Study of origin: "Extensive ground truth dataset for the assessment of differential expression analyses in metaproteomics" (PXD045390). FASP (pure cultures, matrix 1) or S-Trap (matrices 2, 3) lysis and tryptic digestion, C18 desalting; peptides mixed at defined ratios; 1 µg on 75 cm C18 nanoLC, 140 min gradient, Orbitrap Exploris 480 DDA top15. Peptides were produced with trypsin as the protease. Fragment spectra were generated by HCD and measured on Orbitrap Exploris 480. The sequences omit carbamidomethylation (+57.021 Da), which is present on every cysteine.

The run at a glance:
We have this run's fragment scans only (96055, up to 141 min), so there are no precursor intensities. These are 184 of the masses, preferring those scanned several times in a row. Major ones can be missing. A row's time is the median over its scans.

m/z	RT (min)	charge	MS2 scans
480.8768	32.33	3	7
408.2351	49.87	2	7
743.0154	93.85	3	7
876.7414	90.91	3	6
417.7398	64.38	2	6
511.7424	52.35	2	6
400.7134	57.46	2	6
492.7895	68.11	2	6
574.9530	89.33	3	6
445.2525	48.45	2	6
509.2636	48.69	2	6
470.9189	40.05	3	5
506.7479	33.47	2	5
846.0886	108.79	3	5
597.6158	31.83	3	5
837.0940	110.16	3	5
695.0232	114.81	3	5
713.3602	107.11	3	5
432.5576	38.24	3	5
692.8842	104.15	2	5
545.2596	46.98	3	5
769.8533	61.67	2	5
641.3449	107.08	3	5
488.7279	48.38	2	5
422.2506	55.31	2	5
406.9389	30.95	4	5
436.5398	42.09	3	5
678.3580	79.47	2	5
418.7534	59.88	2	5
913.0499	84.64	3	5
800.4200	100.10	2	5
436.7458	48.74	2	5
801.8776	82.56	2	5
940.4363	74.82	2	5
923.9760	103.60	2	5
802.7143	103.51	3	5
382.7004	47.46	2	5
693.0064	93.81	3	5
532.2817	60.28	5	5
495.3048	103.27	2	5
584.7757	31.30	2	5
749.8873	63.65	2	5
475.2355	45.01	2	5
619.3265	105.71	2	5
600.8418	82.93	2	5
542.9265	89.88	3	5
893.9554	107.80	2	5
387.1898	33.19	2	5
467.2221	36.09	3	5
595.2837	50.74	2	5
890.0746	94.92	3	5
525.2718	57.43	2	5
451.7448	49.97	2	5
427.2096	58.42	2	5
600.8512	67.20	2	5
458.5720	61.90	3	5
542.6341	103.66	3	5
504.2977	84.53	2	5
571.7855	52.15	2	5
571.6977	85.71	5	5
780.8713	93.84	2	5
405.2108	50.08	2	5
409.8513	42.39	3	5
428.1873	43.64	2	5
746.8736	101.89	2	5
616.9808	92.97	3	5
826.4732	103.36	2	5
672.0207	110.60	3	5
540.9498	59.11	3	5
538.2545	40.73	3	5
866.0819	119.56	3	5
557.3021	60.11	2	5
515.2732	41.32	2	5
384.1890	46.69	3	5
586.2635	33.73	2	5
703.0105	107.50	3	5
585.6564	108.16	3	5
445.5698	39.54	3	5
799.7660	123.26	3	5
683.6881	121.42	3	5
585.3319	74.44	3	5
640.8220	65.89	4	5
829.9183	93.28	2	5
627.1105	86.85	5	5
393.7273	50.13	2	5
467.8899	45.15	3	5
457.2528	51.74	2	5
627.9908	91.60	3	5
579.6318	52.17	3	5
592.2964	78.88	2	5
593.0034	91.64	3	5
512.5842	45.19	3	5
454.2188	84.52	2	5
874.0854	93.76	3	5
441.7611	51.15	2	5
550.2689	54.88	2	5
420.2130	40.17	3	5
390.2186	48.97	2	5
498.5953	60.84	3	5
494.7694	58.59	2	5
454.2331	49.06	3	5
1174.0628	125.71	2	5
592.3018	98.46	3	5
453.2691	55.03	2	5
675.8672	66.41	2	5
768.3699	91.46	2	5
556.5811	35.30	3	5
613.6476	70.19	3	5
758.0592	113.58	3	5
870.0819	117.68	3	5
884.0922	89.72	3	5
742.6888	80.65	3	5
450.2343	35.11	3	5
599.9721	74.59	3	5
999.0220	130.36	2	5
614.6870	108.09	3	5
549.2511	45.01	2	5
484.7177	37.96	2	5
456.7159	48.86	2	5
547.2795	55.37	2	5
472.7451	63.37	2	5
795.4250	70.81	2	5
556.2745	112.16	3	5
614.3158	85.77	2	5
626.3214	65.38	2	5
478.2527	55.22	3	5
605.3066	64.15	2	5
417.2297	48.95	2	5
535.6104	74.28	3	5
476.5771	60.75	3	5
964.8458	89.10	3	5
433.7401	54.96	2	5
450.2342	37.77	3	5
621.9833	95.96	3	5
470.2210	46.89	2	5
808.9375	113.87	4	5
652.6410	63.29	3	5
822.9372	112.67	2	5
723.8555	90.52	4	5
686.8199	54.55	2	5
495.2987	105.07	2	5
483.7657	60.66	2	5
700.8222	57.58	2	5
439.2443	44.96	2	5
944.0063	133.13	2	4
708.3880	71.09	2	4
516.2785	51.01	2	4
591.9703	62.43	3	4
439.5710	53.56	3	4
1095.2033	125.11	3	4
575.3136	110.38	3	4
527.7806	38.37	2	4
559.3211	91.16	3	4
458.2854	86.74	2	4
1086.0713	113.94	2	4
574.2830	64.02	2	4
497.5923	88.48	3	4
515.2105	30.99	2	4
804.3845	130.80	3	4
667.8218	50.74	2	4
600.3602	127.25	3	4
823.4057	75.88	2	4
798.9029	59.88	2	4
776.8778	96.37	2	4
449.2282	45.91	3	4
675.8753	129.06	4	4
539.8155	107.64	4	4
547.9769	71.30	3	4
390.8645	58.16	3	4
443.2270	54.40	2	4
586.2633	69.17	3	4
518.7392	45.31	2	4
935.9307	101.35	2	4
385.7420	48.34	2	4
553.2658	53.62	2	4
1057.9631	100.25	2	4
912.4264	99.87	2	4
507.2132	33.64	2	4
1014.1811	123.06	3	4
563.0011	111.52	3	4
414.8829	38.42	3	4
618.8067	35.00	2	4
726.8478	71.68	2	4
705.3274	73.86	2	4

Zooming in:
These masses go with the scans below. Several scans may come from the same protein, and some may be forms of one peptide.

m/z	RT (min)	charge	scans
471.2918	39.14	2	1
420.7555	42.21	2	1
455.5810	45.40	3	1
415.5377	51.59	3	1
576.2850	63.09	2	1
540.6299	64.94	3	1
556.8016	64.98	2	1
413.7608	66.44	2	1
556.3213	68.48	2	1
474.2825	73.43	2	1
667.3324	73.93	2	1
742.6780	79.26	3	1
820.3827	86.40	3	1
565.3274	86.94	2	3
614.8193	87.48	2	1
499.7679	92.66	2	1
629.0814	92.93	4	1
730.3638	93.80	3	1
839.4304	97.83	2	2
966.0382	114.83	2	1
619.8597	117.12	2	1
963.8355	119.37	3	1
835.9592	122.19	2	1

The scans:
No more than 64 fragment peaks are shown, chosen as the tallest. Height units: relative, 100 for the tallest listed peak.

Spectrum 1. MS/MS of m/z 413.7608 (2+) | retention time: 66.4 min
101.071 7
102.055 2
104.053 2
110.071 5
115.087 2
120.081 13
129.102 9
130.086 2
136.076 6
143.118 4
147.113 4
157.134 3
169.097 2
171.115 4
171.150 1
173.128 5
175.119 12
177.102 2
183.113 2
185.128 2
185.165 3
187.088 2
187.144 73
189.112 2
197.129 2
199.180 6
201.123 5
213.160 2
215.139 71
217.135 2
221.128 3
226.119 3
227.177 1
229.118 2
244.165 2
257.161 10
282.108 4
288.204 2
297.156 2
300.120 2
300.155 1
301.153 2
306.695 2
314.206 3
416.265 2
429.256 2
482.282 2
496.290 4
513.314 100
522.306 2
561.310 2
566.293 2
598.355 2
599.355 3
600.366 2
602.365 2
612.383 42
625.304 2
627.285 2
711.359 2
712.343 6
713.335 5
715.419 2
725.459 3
Putative IDs:
#1 TLVPQLR, favoured
#2 TIVPQLR, outside chance
These differ only by I and L, which have the same mass.
Labelled peaks (top candidate):
mz,ion
175.119,y1
288.204,y2
416.265,y3
513.314,y4
257.161,y4²⁺
612.383,y5
306.695,y5²⁺
725.459,y6
215.139,b2
314.206,b3
496.290,y4-NH3
197.129,b2-H2O
187.144,a2
185.165,int LV-CO
213.160,int LV
226.119,int PQ
101.071,Q immonium

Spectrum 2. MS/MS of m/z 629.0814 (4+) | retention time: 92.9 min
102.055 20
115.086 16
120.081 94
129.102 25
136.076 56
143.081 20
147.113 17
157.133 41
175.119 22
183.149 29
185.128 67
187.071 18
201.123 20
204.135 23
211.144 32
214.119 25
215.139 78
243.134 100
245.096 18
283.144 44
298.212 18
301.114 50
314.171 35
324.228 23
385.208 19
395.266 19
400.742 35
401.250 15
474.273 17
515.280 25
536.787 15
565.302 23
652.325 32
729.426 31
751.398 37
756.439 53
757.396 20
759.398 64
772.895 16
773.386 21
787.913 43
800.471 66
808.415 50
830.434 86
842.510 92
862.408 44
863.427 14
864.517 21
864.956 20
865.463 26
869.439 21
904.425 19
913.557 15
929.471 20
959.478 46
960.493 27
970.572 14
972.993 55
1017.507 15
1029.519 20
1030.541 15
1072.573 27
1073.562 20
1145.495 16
Putative IDs:
#1 LEAAALSEIAENTERDPGFRVPK, secure
Labelled peaks:
mz,ion
147.113,y1
800.471,y7
400.742,y7²⁺
772.895,y13²⁺
808.415,y14²⁺
864.956,y15²⁺
929.471,y16²⁺
972.993,y17²⁺
243.134,b2
314.171,b3
385.208,b4
129.102,y1-H2O
215.139,a2
214.119,int AAA
102.055,E immonium
120.081,F immonium
865.463,y15²⁺ 13C
Apparently also in the isolation window: LALEAGDIDIAR, charge 2, m/z 628.84; its peaks: y1 175.119, b2 185.128, b3 298.212, y7 759.398, y8 830.434, y9 959.478

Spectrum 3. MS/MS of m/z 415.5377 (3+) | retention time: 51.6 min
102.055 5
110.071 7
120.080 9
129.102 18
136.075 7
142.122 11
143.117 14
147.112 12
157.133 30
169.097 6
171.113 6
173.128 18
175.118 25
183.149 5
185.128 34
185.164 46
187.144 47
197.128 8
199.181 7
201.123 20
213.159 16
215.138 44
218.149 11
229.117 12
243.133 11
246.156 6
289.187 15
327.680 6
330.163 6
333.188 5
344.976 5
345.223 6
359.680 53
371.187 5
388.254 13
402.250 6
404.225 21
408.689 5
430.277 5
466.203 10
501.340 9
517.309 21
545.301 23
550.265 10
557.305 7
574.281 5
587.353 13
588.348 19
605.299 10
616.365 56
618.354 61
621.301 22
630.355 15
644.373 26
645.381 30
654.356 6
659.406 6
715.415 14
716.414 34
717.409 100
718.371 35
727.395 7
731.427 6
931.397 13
Putative IDs:
#1 VTLN(+0.98)GGGAHFDR, favoured
Labelled peaks:
mz,ion
175.118,y1
408.689,y8²⁺
931.397,y9
466.203,y9²⁺
201.123,b2
173.128,a2
110.071,H immonium
120.080,F immonium

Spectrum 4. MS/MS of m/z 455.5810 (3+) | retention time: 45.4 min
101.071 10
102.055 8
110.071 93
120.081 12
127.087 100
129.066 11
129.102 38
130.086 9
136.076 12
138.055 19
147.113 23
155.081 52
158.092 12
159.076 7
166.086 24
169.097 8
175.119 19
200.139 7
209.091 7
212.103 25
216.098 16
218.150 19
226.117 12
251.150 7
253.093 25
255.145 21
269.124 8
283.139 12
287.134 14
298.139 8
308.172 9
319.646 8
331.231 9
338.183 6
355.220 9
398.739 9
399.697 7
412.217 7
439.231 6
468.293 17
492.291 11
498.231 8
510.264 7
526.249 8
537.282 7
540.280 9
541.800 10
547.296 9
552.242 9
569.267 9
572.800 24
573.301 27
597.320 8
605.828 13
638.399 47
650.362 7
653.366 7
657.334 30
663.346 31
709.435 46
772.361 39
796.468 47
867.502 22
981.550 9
Putative IDs:
#1 GPGATNASAGLHIAK, secure
Labelled peaks:
mz,ion
147.113,y1
218.150,y2
331.231,y3
468.293,y4
638.399,y6
709.435,y7
355.220,y7²⁺
796.468,y8
398.739,y8²⁺
867.502,y9
981.550,y10
541.800,y11²⁺
605.828,y13²⁺
155.081,b2
212.103,b3
283.139,b4
498.231,b6
569.267,b7
129.102,y1-H2O
130.086,y1-NH3
200.139,y2-H2O
597.320,y13-NH3²⁺
552.242,b7-NH3
127.087,a2
255.145,a4
101.071,int GA-CO
129.066,int GA
159.076,int AS
216.098,int TN
226.117,int PGA
251.150,int LH
269.124,int ATN-H2O
287.134,int ATN
308.172,int GLH
110.071,H immonium

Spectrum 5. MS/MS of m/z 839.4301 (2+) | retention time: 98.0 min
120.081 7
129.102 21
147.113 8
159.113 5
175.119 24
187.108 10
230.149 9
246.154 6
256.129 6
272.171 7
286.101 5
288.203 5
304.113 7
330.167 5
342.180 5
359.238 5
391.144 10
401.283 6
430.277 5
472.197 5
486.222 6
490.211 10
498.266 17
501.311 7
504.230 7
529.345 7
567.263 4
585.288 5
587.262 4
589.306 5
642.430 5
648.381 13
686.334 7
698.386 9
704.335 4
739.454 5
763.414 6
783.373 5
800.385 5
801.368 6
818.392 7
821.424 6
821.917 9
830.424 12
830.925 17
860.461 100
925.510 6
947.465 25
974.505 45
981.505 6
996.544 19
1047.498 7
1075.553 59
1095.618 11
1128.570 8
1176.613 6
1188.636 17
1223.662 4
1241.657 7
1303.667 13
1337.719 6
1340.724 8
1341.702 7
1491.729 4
Putative IDs:
#1 VSSTDLTNPDFAALAR, secure
Labelled peaks:
mz,ion
175.119,y1
246.154,y2
359.238,y3
430.277,y4
501.311,y5
648.381,y6
763.414,y7
860.461,y8
974.505,y9
1075.553,y10
1188.636,y11
1303.667,y12
1491.729,y14
187.108,b2
490.211,b5
704.335,b7
818.392,b8
256.129,b3-H2O
472.197,b5-H2O
585.288,b6-H2O
686.334,b7-H2O
800.385,b8-H2O
801.368,b8-NH3
159.113,a2
830.424,parent-H2O²⁺
830.925,parent-NH3²⁺
286.101,int STD-H2O
304.113,int STD
330.167,int TDL
391.144,int SSTD
120.081,F immonium

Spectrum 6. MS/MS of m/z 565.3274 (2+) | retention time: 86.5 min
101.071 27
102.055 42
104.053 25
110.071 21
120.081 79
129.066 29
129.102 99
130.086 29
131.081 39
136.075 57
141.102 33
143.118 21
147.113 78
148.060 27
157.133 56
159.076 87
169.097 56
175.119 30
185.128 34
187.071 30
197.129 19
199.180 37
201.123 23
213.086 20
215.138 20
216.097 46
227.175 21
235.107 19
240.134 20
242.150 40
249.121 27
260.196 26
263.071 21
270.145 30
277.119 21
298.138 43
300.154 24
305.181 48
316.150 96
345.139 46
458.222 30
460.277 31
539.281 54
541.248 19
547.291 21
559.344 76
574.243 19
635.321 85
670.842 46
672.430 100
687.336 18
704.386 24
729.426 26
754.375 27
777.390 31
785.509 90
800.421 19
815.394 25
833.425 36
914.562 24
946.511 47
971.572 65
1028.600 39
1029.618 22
Putative IDs:
#1 TGGELIVEALK, secure
Labelled peaks:
mz,ion
147.113,y1
260.196,y2
460.277,y4
559.344,y5
672.430,y6
785.509,y7
914.562,y8
971.572,y9
1028.600,y10
159.076,b2
216.097,b3
345.139,b4
458.222,b5
129.102,y1-H2O
130.086,y1-NH3
131.081,a2
300.154,int GEL
102.055,E immonium

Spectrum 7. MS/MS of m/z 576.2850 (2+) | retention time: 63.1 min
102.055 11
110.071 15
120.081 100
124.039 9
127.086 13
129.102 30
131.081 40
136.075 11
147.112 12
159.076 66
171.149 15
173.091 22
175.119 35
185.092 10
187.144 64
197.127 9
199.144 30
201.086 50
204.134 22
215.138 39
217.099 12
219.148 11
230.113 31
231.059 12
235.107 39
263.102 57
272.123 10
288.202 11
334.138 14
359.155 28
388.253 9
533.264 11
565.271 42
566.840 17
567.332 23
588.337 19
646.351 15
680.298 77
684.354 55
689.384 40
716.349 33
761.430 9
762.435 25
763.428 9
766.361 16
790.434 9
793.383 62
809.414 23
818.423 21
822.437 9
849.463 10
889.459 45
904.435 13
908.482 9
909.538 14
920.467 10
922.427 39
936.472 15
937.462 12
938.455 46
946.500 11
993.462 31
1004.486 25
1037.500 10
Putative IDs:
#1 FDAETAEAIGK, secure
Labelled peaks:
mz,ion
147.112,y1
204.134,y2
388.253,y4
588.337,y6
689.384,y7
818.423,y8
889.459,y9
1004.486,y10
263.102,b2
334.138,b3
129.102,y1-H2O
235.107,a2
272.123,int AEA
102.055,E immonium
120.081,F immonium
Apparently also in the isolation window: SAAEIDGFADR, charge 2, m/z 576.27; its peaks: b2 159.076, y1 175.119, b3 230.113, b4 359.155, y5 565.271, y6 680.298, y7 793.383, y8 922.427, y9 993.462

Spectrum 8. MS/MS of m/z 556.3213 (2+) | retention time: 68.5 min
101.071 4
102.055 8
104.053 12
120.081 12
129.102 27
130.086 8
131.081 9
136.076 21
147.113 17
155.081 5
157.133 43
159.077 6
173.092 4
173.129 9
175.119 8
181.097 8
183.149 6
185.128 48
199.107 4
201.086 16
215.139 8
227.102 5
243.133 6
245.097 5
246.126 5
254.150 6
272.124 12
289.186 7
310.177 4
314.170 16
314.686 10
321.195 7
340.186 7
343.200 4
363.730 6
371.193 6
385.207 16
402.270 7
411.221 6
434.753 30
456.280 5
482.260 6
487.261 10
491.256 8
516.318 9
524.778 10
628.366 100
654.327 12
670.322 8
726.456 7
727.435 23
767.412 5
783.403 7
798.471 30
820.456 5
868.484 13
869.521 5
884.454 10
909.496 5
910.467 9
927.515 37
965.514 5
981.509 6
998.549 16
Putative IDs:
#1 LAEAVPEIAAK, secure
Labelled peaks:
mz,ion
147.113,y1
289.186,y3
402.270,y4
628.366,y6
314.686,y6²⁺
727.435,y7
798.471,y8
927.515,y9
998.549,y10
185.128,b2
314.170,b3
385.207,b4
129.102,y1-H2O
130.086,y1-NH3
909.496,y9-H2O
157.133,a2
173.092,int AE-CO
199.107,int PE-CO
201.086,int AE
215.139,int EI-CO
227.102,int PE
243.133,int EI
272.124,int AEA
340.186,int PEI
371.193,int AEAV
411.221,int PEIA
482.260,int PEIAA
102.055,E immonium
Apparently also in the isolation window: MPTLAAM(+15.99)AYK, charge 2, m/z 556.78; its peaks: y2 310.177, y6 670.322, y7 783.403, y8 884.454, y9 981.509

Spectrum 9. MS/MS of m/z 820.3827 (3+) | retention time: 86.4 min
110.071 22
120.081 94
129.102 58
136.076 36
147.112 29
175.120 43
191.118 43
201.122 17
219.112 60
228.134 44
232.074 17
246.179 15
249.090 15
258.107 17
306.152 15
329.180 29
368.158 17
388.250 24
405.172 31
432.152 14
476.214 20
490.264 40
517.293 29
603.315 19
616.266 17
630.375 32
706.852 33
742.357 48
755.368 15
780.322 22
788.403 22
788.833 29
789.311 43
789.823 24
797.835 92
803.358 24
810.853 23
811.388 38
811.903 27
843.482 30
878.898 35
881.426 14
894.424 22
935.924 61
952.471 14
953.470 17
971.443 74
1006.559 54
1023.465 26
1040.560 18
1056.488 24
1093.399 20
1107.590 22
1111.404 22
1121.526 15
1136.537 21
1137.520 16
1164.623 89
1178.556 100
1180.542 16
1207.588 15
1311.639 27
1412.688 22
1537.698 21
Putative IDs:
#1 FAEGLANGTDPAHPEYWGTVNGR, secure
Labelled peaks:
mz,ion
175.120,y1
603.315,y6
952.471,y8
1178.556,y10
742.357,y13²⁺
878.898,y16²⁺
935.924,y17²⁺
971.443,y18²⁺
1056.488,y20²⁺
219.112,b2
405.172,b4
191.118,a2
258.107,int AEG
110.071,H immonium
120.081,F immonium
136.076,Y immonium
953.470,y8 13C
Apparently also in the isolation window: INTM(+15.99)GTYNVIEAAVK, charge 2, m/z 820.42; its peaks: y1 147.112, b2 228.134, y2 246.179, b3 329.180, b4 476.214, y5 517.293, y9 1006.559, y11 1164.623

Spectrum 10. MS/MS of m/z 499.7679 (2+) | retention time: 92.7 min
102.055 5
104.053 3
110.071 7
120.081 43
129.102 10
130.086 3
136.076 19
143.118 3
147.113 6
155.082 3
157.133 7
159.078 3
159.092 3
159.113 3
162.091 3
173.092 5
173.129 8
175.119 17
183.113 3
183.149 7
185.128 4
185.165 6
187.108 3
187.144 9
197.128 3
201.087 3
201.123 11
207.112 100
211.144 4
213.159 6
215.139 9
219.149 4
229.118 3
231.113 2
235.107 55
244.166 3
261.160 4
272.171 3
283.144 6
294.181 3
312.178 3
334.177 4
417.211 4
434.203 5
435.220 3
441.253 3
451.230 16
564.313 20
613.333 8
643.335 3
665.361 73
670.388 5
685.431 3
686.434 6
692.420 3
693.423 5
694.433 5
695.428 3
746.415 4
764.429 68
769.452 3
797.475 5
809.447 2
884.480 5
Putative IDs:
#1 SFVTIFER, secure
Labelled peaks:
mz,ion
175.119,y1
451.230,y3
564.313,y4
665.361,y5
764.429,y6
235.107,b2
334.177,b3
435.220,b4
434.203,y3-NH3
746.415,y6-H2O
417.211,b4-H2O
207.112,a2
173.129,int VT-CO
183.113,int VT-H2O
187.144,int TI-CO
197.128,int TI-H2O
201.123,int VT
215.139,int TI
261.160,int IF
102.055,E immonium
120.081,F immonium

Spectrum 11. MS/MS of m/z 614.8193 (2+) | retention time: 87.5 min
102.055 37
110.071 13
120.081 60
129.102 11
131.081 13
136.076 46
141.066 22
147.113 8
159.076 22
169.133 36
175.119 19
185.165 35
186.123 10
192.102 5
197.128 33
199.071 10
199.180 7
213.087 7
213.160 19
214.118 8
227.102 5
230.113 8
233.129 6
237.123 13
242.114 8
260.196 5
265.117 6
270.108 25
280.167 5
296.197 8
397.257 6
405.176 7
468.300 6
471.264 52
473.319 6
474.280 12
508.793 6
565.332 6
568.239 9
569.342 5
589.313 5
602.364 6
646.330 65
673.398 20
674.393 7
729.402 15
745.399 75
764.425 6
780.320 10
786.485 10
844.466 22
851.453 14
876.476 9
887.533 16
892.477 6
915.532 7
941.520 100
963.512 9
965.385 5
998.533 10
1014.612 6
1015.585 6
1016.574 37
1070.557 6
Putative IDs:
#1 ASEPVVGDWIR, secure
Labelled peaks:
mz,ion
175.119,y1
474.280,y3
589.313,y4
646.330,y5
745.399,y6
844.466,y7
941.520,y8
471.264,y8²⁺
1070.557,y9
159.076,b2
141.066,b2-H2O
270.108,b3-H2O
131.081,a2
296.197,int PVV
102.055,E immonium
Apparently also in the isolation window: YPGSYPDANFNFAHLK, charge 3, m/z 614.29; its peaks: y1 147.113, y2 260.196, y3 397.257, b4 405.176, b5 568.239, y6 729.402, b7 780.320, y7 876.476

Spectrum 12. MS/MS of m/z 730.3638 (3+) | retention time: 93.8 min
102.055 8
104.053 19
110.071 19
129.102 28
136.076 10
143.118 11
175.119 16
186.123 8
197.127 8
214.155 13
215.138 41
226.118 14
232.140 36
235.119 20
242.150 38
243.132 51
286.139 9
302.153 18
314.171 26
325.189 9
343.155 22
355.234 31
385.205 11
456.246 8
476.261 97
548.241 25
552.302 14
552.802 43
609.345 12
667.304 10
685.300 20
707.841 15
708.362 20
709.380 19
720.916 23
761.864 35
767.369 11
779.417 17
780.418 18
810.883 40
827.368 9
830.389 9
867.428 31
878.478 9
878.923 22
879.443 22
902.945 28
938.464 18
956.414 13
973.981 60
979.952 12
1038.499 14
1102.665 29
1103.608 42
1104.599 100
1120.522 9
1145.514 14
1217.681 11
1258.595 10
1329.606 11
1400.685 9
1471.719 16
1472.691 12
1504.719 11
Compared with scan 2, this peptide measures about 324.23 Da lighter. Shared peaks include scan 2's b2, b3 and b4. Moved by the same mass, divided by the ion's charge: that scan's y16²⁺ to 767.369 (y13²⁺ here), y17²⁺ to 810.883 (y14²⁺ here).
Putative IDs:
#1 LEAAALSEIAENTERDPGFR, probable
Labelled peaks:
mz,ion
175.119,y1
476.261,y4
767.369,y13²⁺
810.883,y14²⁺
867.428,y15²⁺
902.945,y16²⁺
938.464,y17²⁺
973.981,y18²⁺
1038.499,y19²⁺
243.132,b2
314.171,b3
385.205,b4
456.246,b5
215.138,a2
302.153,int PGF
102.055,E immonium

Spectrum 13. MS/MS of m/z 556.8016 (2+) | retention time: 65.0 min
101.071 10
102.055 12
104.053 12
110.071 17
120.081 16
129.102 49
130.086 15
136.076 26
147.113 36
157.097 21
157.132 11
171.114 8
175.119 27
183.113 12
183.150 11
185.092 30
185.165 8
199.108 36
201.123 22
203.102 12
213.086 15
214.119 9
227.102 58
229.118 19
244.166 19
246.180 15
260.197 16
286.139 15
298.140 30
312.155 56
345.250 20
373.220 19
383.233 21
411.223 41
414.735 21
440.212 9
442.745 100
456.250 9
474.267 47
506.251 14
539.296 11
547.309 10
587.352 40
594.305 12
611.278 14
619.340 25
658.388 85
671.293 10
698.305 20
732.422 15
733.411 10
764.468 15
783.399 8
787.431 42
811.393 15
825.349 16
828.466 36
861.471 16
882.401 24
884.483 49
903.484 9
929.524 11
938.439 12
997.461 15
Putative IDs:
#1 LDPEAITPTR, secure
Labelled peaks:
mz,ion
175.119,y1
373.220,y3
474.267,y4
587.352,y5
658.388,y6
787.431,y7
884.483,y8
442.745,y8²⁺
229.118,b2
201.123,a2
298.140,int PEA
411.223,int PEAI
102.055,E immonium

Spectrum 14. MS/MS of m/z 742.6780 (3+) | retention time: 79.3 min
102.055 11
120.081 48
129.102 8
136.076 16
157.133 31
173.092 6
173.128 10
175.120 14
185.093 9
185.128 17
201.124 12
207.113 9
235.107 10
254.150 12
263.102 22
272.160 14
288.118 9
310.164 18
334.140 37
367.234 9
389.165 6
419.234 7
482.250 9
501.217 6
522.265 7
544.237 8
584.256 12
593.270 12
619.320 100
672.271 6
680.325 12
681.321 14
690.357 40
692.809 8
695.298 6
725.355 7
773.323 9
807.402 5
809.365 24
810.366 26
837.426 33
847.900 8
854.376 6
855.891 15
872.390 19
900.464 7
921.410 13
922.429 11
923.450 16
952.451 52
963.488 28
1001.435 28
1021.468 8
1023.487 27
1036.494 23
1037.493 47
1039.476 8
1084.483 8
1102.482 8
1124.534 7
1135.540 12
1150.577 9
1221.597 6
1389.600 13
Putative IDs:
#1 AYGGHGETVETTADFAPAFER, secure
Labelled peaks:
mz,ion
175.120,y1
522.265,y4
619.320,y5
310.164,y5²⁺
690.357,y6
837.426,y7
952.451,y8
1023.487,y9
1124.534,y10
235.107,b2
672.271,b7
773.323,b8
872.390,b9
1001.435,b10
501.217,b10²⁺
1102.482,b11
1389.600,b14
695.298,b14²⁺
854.376,b9-H2O
1084.483,b11-H2O
593.270,b12-H2O²⁺
207.113,a2
173.092,int TA
173.128,int TV-CO
201.124,int TV
288.118,int GET
389.165,int TTAD
102.055,E immonium
120.081,F immonium
136.076,Y immonium
Apparently also in the isolation window: FDAINLESTETSR, charge 2, m/z 741.85; its peaks: b2 263.102, b3 334.140, y6 680.325, y7 809.365, y9 1036.494

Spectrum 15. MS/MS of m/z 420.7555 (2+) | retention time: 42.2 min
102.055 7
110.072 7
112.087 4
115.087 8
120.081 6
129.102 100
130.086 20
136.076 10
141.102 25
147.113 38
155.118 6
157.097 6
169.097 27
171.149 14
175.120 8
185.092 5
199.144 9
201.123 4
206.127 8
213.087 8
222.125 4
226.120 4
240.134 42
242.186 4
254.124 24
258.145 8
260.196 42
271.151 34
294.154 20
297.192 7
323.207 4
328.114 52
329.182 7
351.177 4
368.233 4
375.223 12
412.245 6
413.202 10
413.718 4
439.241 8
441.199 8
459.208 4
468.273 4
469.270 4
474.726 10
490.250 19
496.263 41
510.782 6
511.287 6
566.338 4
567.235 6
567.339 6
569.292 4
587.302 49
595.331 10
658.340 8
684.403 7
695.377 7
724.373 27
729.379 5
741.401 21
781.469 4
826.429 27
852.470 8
Putative IDs: no confident match
Some peaks fit a peptide that may have been co-isolated: NRPAGVEKPAAPDDLK, charge 4, m/z 420.23; its peaks: y1 147.113, y2 260.196, b2 271.151, y3 375.223, b4 439.241, y4 490.250, b5 496.263, y5 587.302, b6 595.331, y6 658.340, b7 724.373, y7 729.379, y8 826.429, b8 852.470

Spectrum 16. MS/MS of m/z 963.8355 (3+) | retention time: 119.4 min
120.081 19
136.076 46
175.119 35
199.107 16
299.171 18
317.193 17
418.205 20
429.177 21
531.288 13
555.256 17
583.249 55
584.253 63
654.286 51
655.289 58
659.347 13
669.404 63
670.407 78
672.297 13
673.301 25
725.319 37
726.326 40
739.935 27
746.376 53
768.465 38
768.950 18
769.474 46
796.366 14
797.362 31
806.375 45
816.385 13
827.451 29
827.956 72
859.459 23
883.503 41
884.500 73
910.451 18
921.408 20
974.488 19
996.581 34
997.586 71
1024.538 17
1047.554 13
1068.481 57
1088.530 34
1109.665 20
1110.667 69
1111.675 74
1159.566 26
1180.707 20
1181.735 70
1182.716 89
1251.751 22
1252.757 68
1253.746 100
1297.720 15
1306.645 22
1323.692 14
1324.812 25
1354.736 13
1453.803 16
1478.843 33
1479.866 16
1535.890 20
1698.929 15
Putative IDs:
#1 IGQFLATRPDVVGVEFANDLSQLQDR via the M+1 peak, probable
Labelled peaks:
mz,ion
175.119,y1
418.205,y3
531.288,y4
659.347,y5
746.376,y6
859.459,y7
974.488,y8
1088.530,y9
1159.566,y10
1306.645,y11
299.171,b3
1297.720,b12
1354.736,b13
1453.803,b14
120.081,F immonium

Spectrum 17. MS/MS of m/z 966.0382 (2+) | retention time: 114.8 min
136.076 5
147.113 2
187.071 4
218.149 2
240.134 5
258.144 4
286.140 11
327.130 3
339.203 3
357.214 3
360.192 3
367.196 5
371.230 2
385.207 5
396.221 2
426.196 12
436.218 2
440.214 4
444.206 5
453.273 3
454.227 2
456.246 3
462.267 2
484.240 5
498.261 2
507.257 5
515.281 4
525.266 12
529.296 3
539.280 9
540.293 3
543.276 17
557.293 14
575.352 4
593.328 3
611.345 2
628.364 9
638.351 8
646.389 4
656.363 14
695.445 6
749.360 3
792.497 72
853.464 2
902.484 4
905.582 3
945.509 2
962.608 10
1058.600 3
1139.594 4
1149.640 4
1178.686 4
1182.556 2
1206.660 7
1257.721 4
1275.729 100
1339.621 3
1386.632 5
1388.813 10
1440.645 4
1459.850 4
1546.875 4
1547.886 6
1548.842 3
Putative IDs:
#1 EGVVSALPSEGLPPPVALAK, probable
Labelled peaks:
mz,ion
147.113,y1
218.149,y2
695.445,y7
792.497,y8
905.582,y9
962.608,y10
1178.686,y12
1275.729,y13
1388.813,y14
1459.850,y15
1546.875,y16
187.071,b2
286.140,b3
385.207,b4
543.276,b6
656.363,b7
1139.594,b12
1257.721,y13-H2O
367.196,b4-H2O
454.227,b5-H2O
525.266,b6-H2O
638.351,b7-H2O
258.144,a3
357.214,a4
515.281,a6
628.364,a7
371.230,int VSAL
462.267,int PPPVA
484.240,int PSEGL
575.352,int PPPVAL
1547.886,y16 13C

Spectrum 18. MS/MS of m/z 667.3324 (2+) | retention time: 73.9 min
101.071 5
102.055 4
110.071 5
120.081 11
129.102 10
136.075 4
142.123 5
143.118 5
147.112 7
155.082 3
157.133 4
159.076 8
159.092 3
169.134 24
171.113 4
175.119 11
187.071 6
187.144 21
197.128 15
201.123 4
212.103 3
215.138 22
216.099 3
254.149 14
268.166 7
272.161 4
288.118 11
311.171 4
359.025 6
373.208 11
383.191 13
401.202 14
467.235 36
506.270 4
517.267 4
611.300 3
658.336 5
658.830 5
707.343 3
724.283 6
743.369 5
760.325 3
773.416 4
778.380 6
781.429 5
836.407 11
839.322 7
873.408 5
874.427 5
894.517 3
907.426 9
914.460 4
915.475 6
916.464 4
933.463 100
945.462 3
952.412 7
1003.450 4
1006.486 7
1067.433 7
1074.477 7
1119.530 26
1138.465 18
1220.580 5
Putative IDs:
#1 LTGEPGICMVTR, secure
Labelled peaks:
mz,ion
175.119,y1
506.270,y4
836.407,y7
933.463,y8
467.235,y8²⁺
1119.530,y10
1220.580,y11
215.138,b2
272.161,b3
401.202,b4
197.128,b2-H2O
254.149,b3-H2O
383.191,b4-H2O
187.144,a2
373.208,a4
658.336,parent-H2O²⁺
143.118,int GI-CO
155.082,int PG
159.076,int TG
171.113,int GI
187.071,int GE
201.123,int VT
268.166,int PGI
288.118,int TGE
102.055,E immonium

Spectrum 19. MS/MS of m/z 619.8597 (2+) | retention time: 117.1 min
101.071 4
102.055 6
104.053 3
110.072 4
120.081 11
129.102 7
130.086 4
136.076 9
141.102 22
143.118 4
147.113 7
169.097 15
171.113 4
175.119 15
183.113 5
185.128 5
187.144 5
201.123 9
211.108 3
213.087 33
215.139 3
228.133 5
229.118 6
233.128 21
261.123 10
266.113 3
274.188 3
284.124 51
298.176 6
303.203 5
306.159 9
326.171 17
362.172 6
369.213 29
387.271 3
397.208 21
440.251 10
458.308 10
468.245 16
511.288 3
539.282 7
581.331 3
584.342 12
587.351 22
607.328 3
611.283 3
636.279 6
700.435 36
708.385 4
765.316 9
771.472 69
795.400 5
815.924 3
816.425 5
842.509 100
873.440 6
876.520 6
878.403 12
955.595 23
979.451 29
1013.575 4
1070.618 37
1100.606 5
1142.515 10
Putative IDs:
#1 APDIAALEALVR, secure
Labelled peaks:
mz,ion
175.119,y1
274.188,y2
387.271,y3
458.308,y4
587.351,y5
700.435,y6
771.472,y7
842.509,y8
955.595,y9
1070.618,y10
584.342,y11²⁺
169.097,b2
284.124,b3
397.208,b4
468.245,b5
539.282,b6
266.113,b3-H2O
141.102,a2
369.213,a4
440.251,a5
511.288,a6
185.128,int IA
201.123,int DI-CO
213.087,int PD
229.118,int DI
326.171,int PDI
581.331,int PDIAAL
102.055,E immonium

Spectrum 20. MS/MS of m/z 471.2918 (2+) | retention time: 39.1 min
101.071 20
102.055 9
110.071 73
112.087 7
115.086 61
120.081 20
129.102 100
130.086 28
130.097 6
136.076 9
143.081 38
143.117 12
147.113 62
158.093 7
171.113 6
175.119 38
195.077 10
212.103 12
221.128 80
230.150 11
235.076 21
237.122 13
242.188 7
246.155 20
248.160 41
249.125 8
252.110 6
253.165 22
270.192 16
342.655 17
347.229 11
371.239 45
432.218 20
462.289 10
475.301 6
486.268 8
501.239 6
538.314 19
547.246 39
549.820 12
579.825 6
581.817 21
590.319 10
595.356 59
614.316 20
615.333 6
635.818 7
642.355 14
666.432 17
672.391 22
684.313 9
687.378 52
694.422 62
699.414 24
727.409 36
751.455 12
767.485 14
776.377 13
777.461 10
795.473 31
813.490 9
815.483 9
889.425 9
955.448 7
Putative IDs:
#1 LRPVEVTK, secure
Labelled peaks:
mz,ion
147.113,y1
248.160,y2
347.229,y3
672.391,y6
270.192,b2
595.356,b5
694.422,b6
795.473,b7
129.102,y1-H2O
130.086,y1-NH3
230.150,y2-H2O
253.165,b2-NH3
777.461,b7-H2O
666.432,a6
462.289,parent-H2O²⁺
102.055,E immonium
112.087,R-NH3 immonium

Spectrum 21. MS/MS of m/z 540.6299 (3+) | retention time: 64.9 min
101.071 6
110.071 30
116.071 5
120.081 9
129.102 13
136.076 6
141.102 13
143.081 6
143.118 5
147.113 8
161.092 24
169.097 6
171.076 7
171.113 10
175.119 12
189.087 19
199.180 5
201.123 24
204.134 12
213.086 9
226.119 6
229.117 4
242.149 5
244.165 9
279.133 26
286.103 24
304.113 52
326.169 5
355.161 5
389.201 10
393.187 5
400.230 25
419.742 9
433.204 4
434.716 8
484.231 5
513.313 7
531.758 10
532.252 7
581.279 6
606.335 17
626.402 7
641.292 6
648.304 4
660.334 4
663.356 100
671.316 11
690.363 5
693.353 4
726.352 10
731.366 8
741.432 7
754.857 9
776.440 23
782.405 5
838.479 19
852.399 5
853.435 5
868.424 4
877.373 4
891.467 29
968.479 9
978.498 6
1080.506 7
Putative IDs:
#1 EKVPEQAPDIIPQR, probable
Labelled peaks:
mz,ion
175.119,y1
400.230,y3
513.313,y4
626.402,y5
741.432,y6
838.479,y7
419.742,y7²⁺
782.405,b7
693.353,b6-H2O
101.071,Q immonium
Apparently also in the isolation window: TSDIGGFQVR, charge 2, m/z 540.28; its peaks: b2 189.087, b3 304.113, y5 606.335, y6 663.356, y7 776.440, y8 891.467, y9 978.498

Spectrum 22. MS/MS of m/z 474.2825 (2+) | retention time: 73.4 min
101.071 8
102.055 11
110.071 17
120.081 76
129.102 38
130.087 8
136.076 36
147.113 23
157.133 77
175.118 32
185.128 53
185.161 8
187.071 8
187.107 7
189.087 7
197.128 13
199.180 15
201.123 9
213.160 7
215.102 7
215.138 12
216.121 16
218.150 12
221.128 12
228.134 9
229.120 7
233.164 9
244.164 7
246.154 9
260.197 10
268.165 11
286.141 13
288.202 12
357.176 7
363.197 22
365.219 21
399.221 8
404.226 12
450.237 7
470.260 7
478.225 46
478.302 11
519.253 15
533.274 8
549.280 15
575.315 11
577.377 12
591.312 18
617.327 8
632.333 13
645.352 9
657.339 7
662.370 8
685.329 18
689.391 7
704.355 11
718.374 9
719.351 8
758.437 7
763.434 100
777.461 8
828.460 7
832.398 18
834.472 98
Putative IDs:
#1 IAGEVLFAK, secure
Labelled peaks:
mz,ion
147.113,y1
218.150,y2
365.219,y3
478.302,y4
763.434,y7
834.472,y8
185.128,b2
470.260,b5
129.102,y1-H2O
130.087,y1-NH3
201.123,y2-NH3
689.391,y6-NH3
157.133,a2
187.071,int GE
213.160,int VL
229.120,int EV
286.141,int GEV
357.176,int AGEV
399.221,int GEVL
102.055,E immonium
120.081,F immonium

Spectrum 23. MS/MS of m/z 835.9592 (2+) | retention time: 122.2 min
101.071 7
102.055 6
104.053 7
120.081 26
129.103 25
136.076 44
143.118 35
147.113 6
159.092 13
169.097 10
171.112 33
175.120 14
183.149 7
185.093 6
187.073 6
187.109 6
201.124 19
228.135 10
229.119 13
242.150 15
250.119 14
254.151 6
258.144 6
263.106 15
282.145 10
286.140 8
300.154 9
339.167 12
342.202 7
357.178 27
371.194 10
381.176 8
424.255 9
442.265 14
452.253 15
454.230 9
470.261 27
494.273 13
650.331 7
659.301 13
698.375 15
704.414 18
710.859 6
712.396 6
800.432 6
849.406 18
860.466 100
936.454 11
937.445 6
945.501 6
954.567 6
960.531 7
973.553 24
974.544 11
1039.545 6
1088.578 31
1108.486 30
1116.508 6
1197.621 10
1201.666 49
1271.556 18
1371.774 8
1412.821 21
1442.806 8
Putative IDs:
#1 EVAGILDIPIGTVMSR, secure
Labelled peaks:
mz,ion
175.120,y1
650.331,y6
860.466,y8
973.553,y9
1088.578,y10
1201.666,y11
1371.774,y13
1442.806,y14
229.119,b2
300.154,b3
357.178,b4
470.261,b5
698.375,b7
282.145,b3-H2O
339.167,b4-H2O
452.253,b5-H2O
102.055,a1
201.124,a2
442.265,a5
143.118,int VA-CO
171.112,int VA
228.135,int VAG
242.150,int AGI
258.144,int GTV
342.202,int ILD
104.053,M immonium

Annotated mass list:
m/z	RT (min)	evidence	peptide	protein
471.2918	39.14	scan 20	LRPVEVTK	ubiB
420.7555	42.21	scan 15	no label	-
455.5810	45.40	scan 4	GPGATNASAGLHIAK	ilvG
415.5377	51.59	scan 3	VTLN(+0.98)GGGAHFDR (uncertain)	DUF2264 domain-containing protein (Q1MN80), if the peptide is right
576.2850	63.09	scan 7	FDAETAEAIGK	ubiB
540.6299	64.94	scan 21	EKVPEQAPDIIPQR	DUF2264 domain-containing protein (Q1MN80)
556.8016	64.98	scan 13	LDPEAITPTR	ilvG
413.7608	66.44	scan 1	TLVPQLR (I or L uncertain)	DUF2264 domain-containing protein (Q1MN80)
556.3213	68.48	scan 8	LAEAVPEIAAK	ubiB
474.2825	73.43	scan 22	IAGEVLFAK	DUF2264 domain-containing protein (Q1MN80)
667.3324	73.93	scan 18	LTGEPGICMVTR	ilvG
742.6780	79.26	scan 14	AYGGHGETVETTADFAPAFER	ilvG
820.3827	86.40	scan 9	FAEGLANGTDPAHPEYWGTVNGR	DUF2264 domain-containing protein (Q1MN80)
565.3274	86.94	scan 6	TGGELIVEALK	ilvG
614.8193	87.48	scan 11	ASEPVVGDWIR	ubiB
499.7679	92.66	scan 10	SFVTIFER	ubiB
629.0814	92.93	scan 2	LEAAALSEIAENTERDPGFRVPK	ubiB
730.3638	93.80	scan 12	LEAAALSEIAENTERDPGFR	ubiB
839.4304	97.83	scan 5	VSSTDLTNPDFAALAR	ilvG
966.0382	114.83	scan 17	EGVVSALPSEGLPPPVALAK	ubiB
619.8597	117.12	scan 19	APDIAALEALVR	DUF2264 domain-containing protein (Q1MN80)
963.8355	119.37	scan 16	IGQFLATRPDVVGVEFANDLSQLQDR via the M+1 peak	ubiB
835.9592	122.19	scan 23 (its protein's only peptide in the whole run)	EVAGILDIPIGTVMSR	ECF sigma factor (Q1ML71) (rests on one peptide)

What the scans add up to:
- Scans 1, 9, 19, 21 and 22: 5 peptides of DUF2264 domain-containing protein (RL0084, Q1MN80, Rhizobium johnstonii). These scans cover residues 86-108, 354-367, 448-456, 552-558 and 591-602 of its 618 residues. Scan 3 may belong here too.
- Scans 2, 7, 8, 10, 11, 12, 16, 17 and 20: 9 peptides of Ubiquinone biosynthesis protein (ubiB, Q1MME1, Rhizobium johnstonii). These scans cover residues 20-47, 73-98, 189-196, 210-232, 426-436, 458-468 and 486-496 of its 524 residues.
- Scans 4, 5, 6, 13, 14 and 18: 6 peptides of Acetolactate synthase isozyme II large subunit (ilvG, Q1ME02, Rhizobium johnstonii). These scans cover residues 4-14, 62-88, 482-518 and 532-541 of its 552 residues.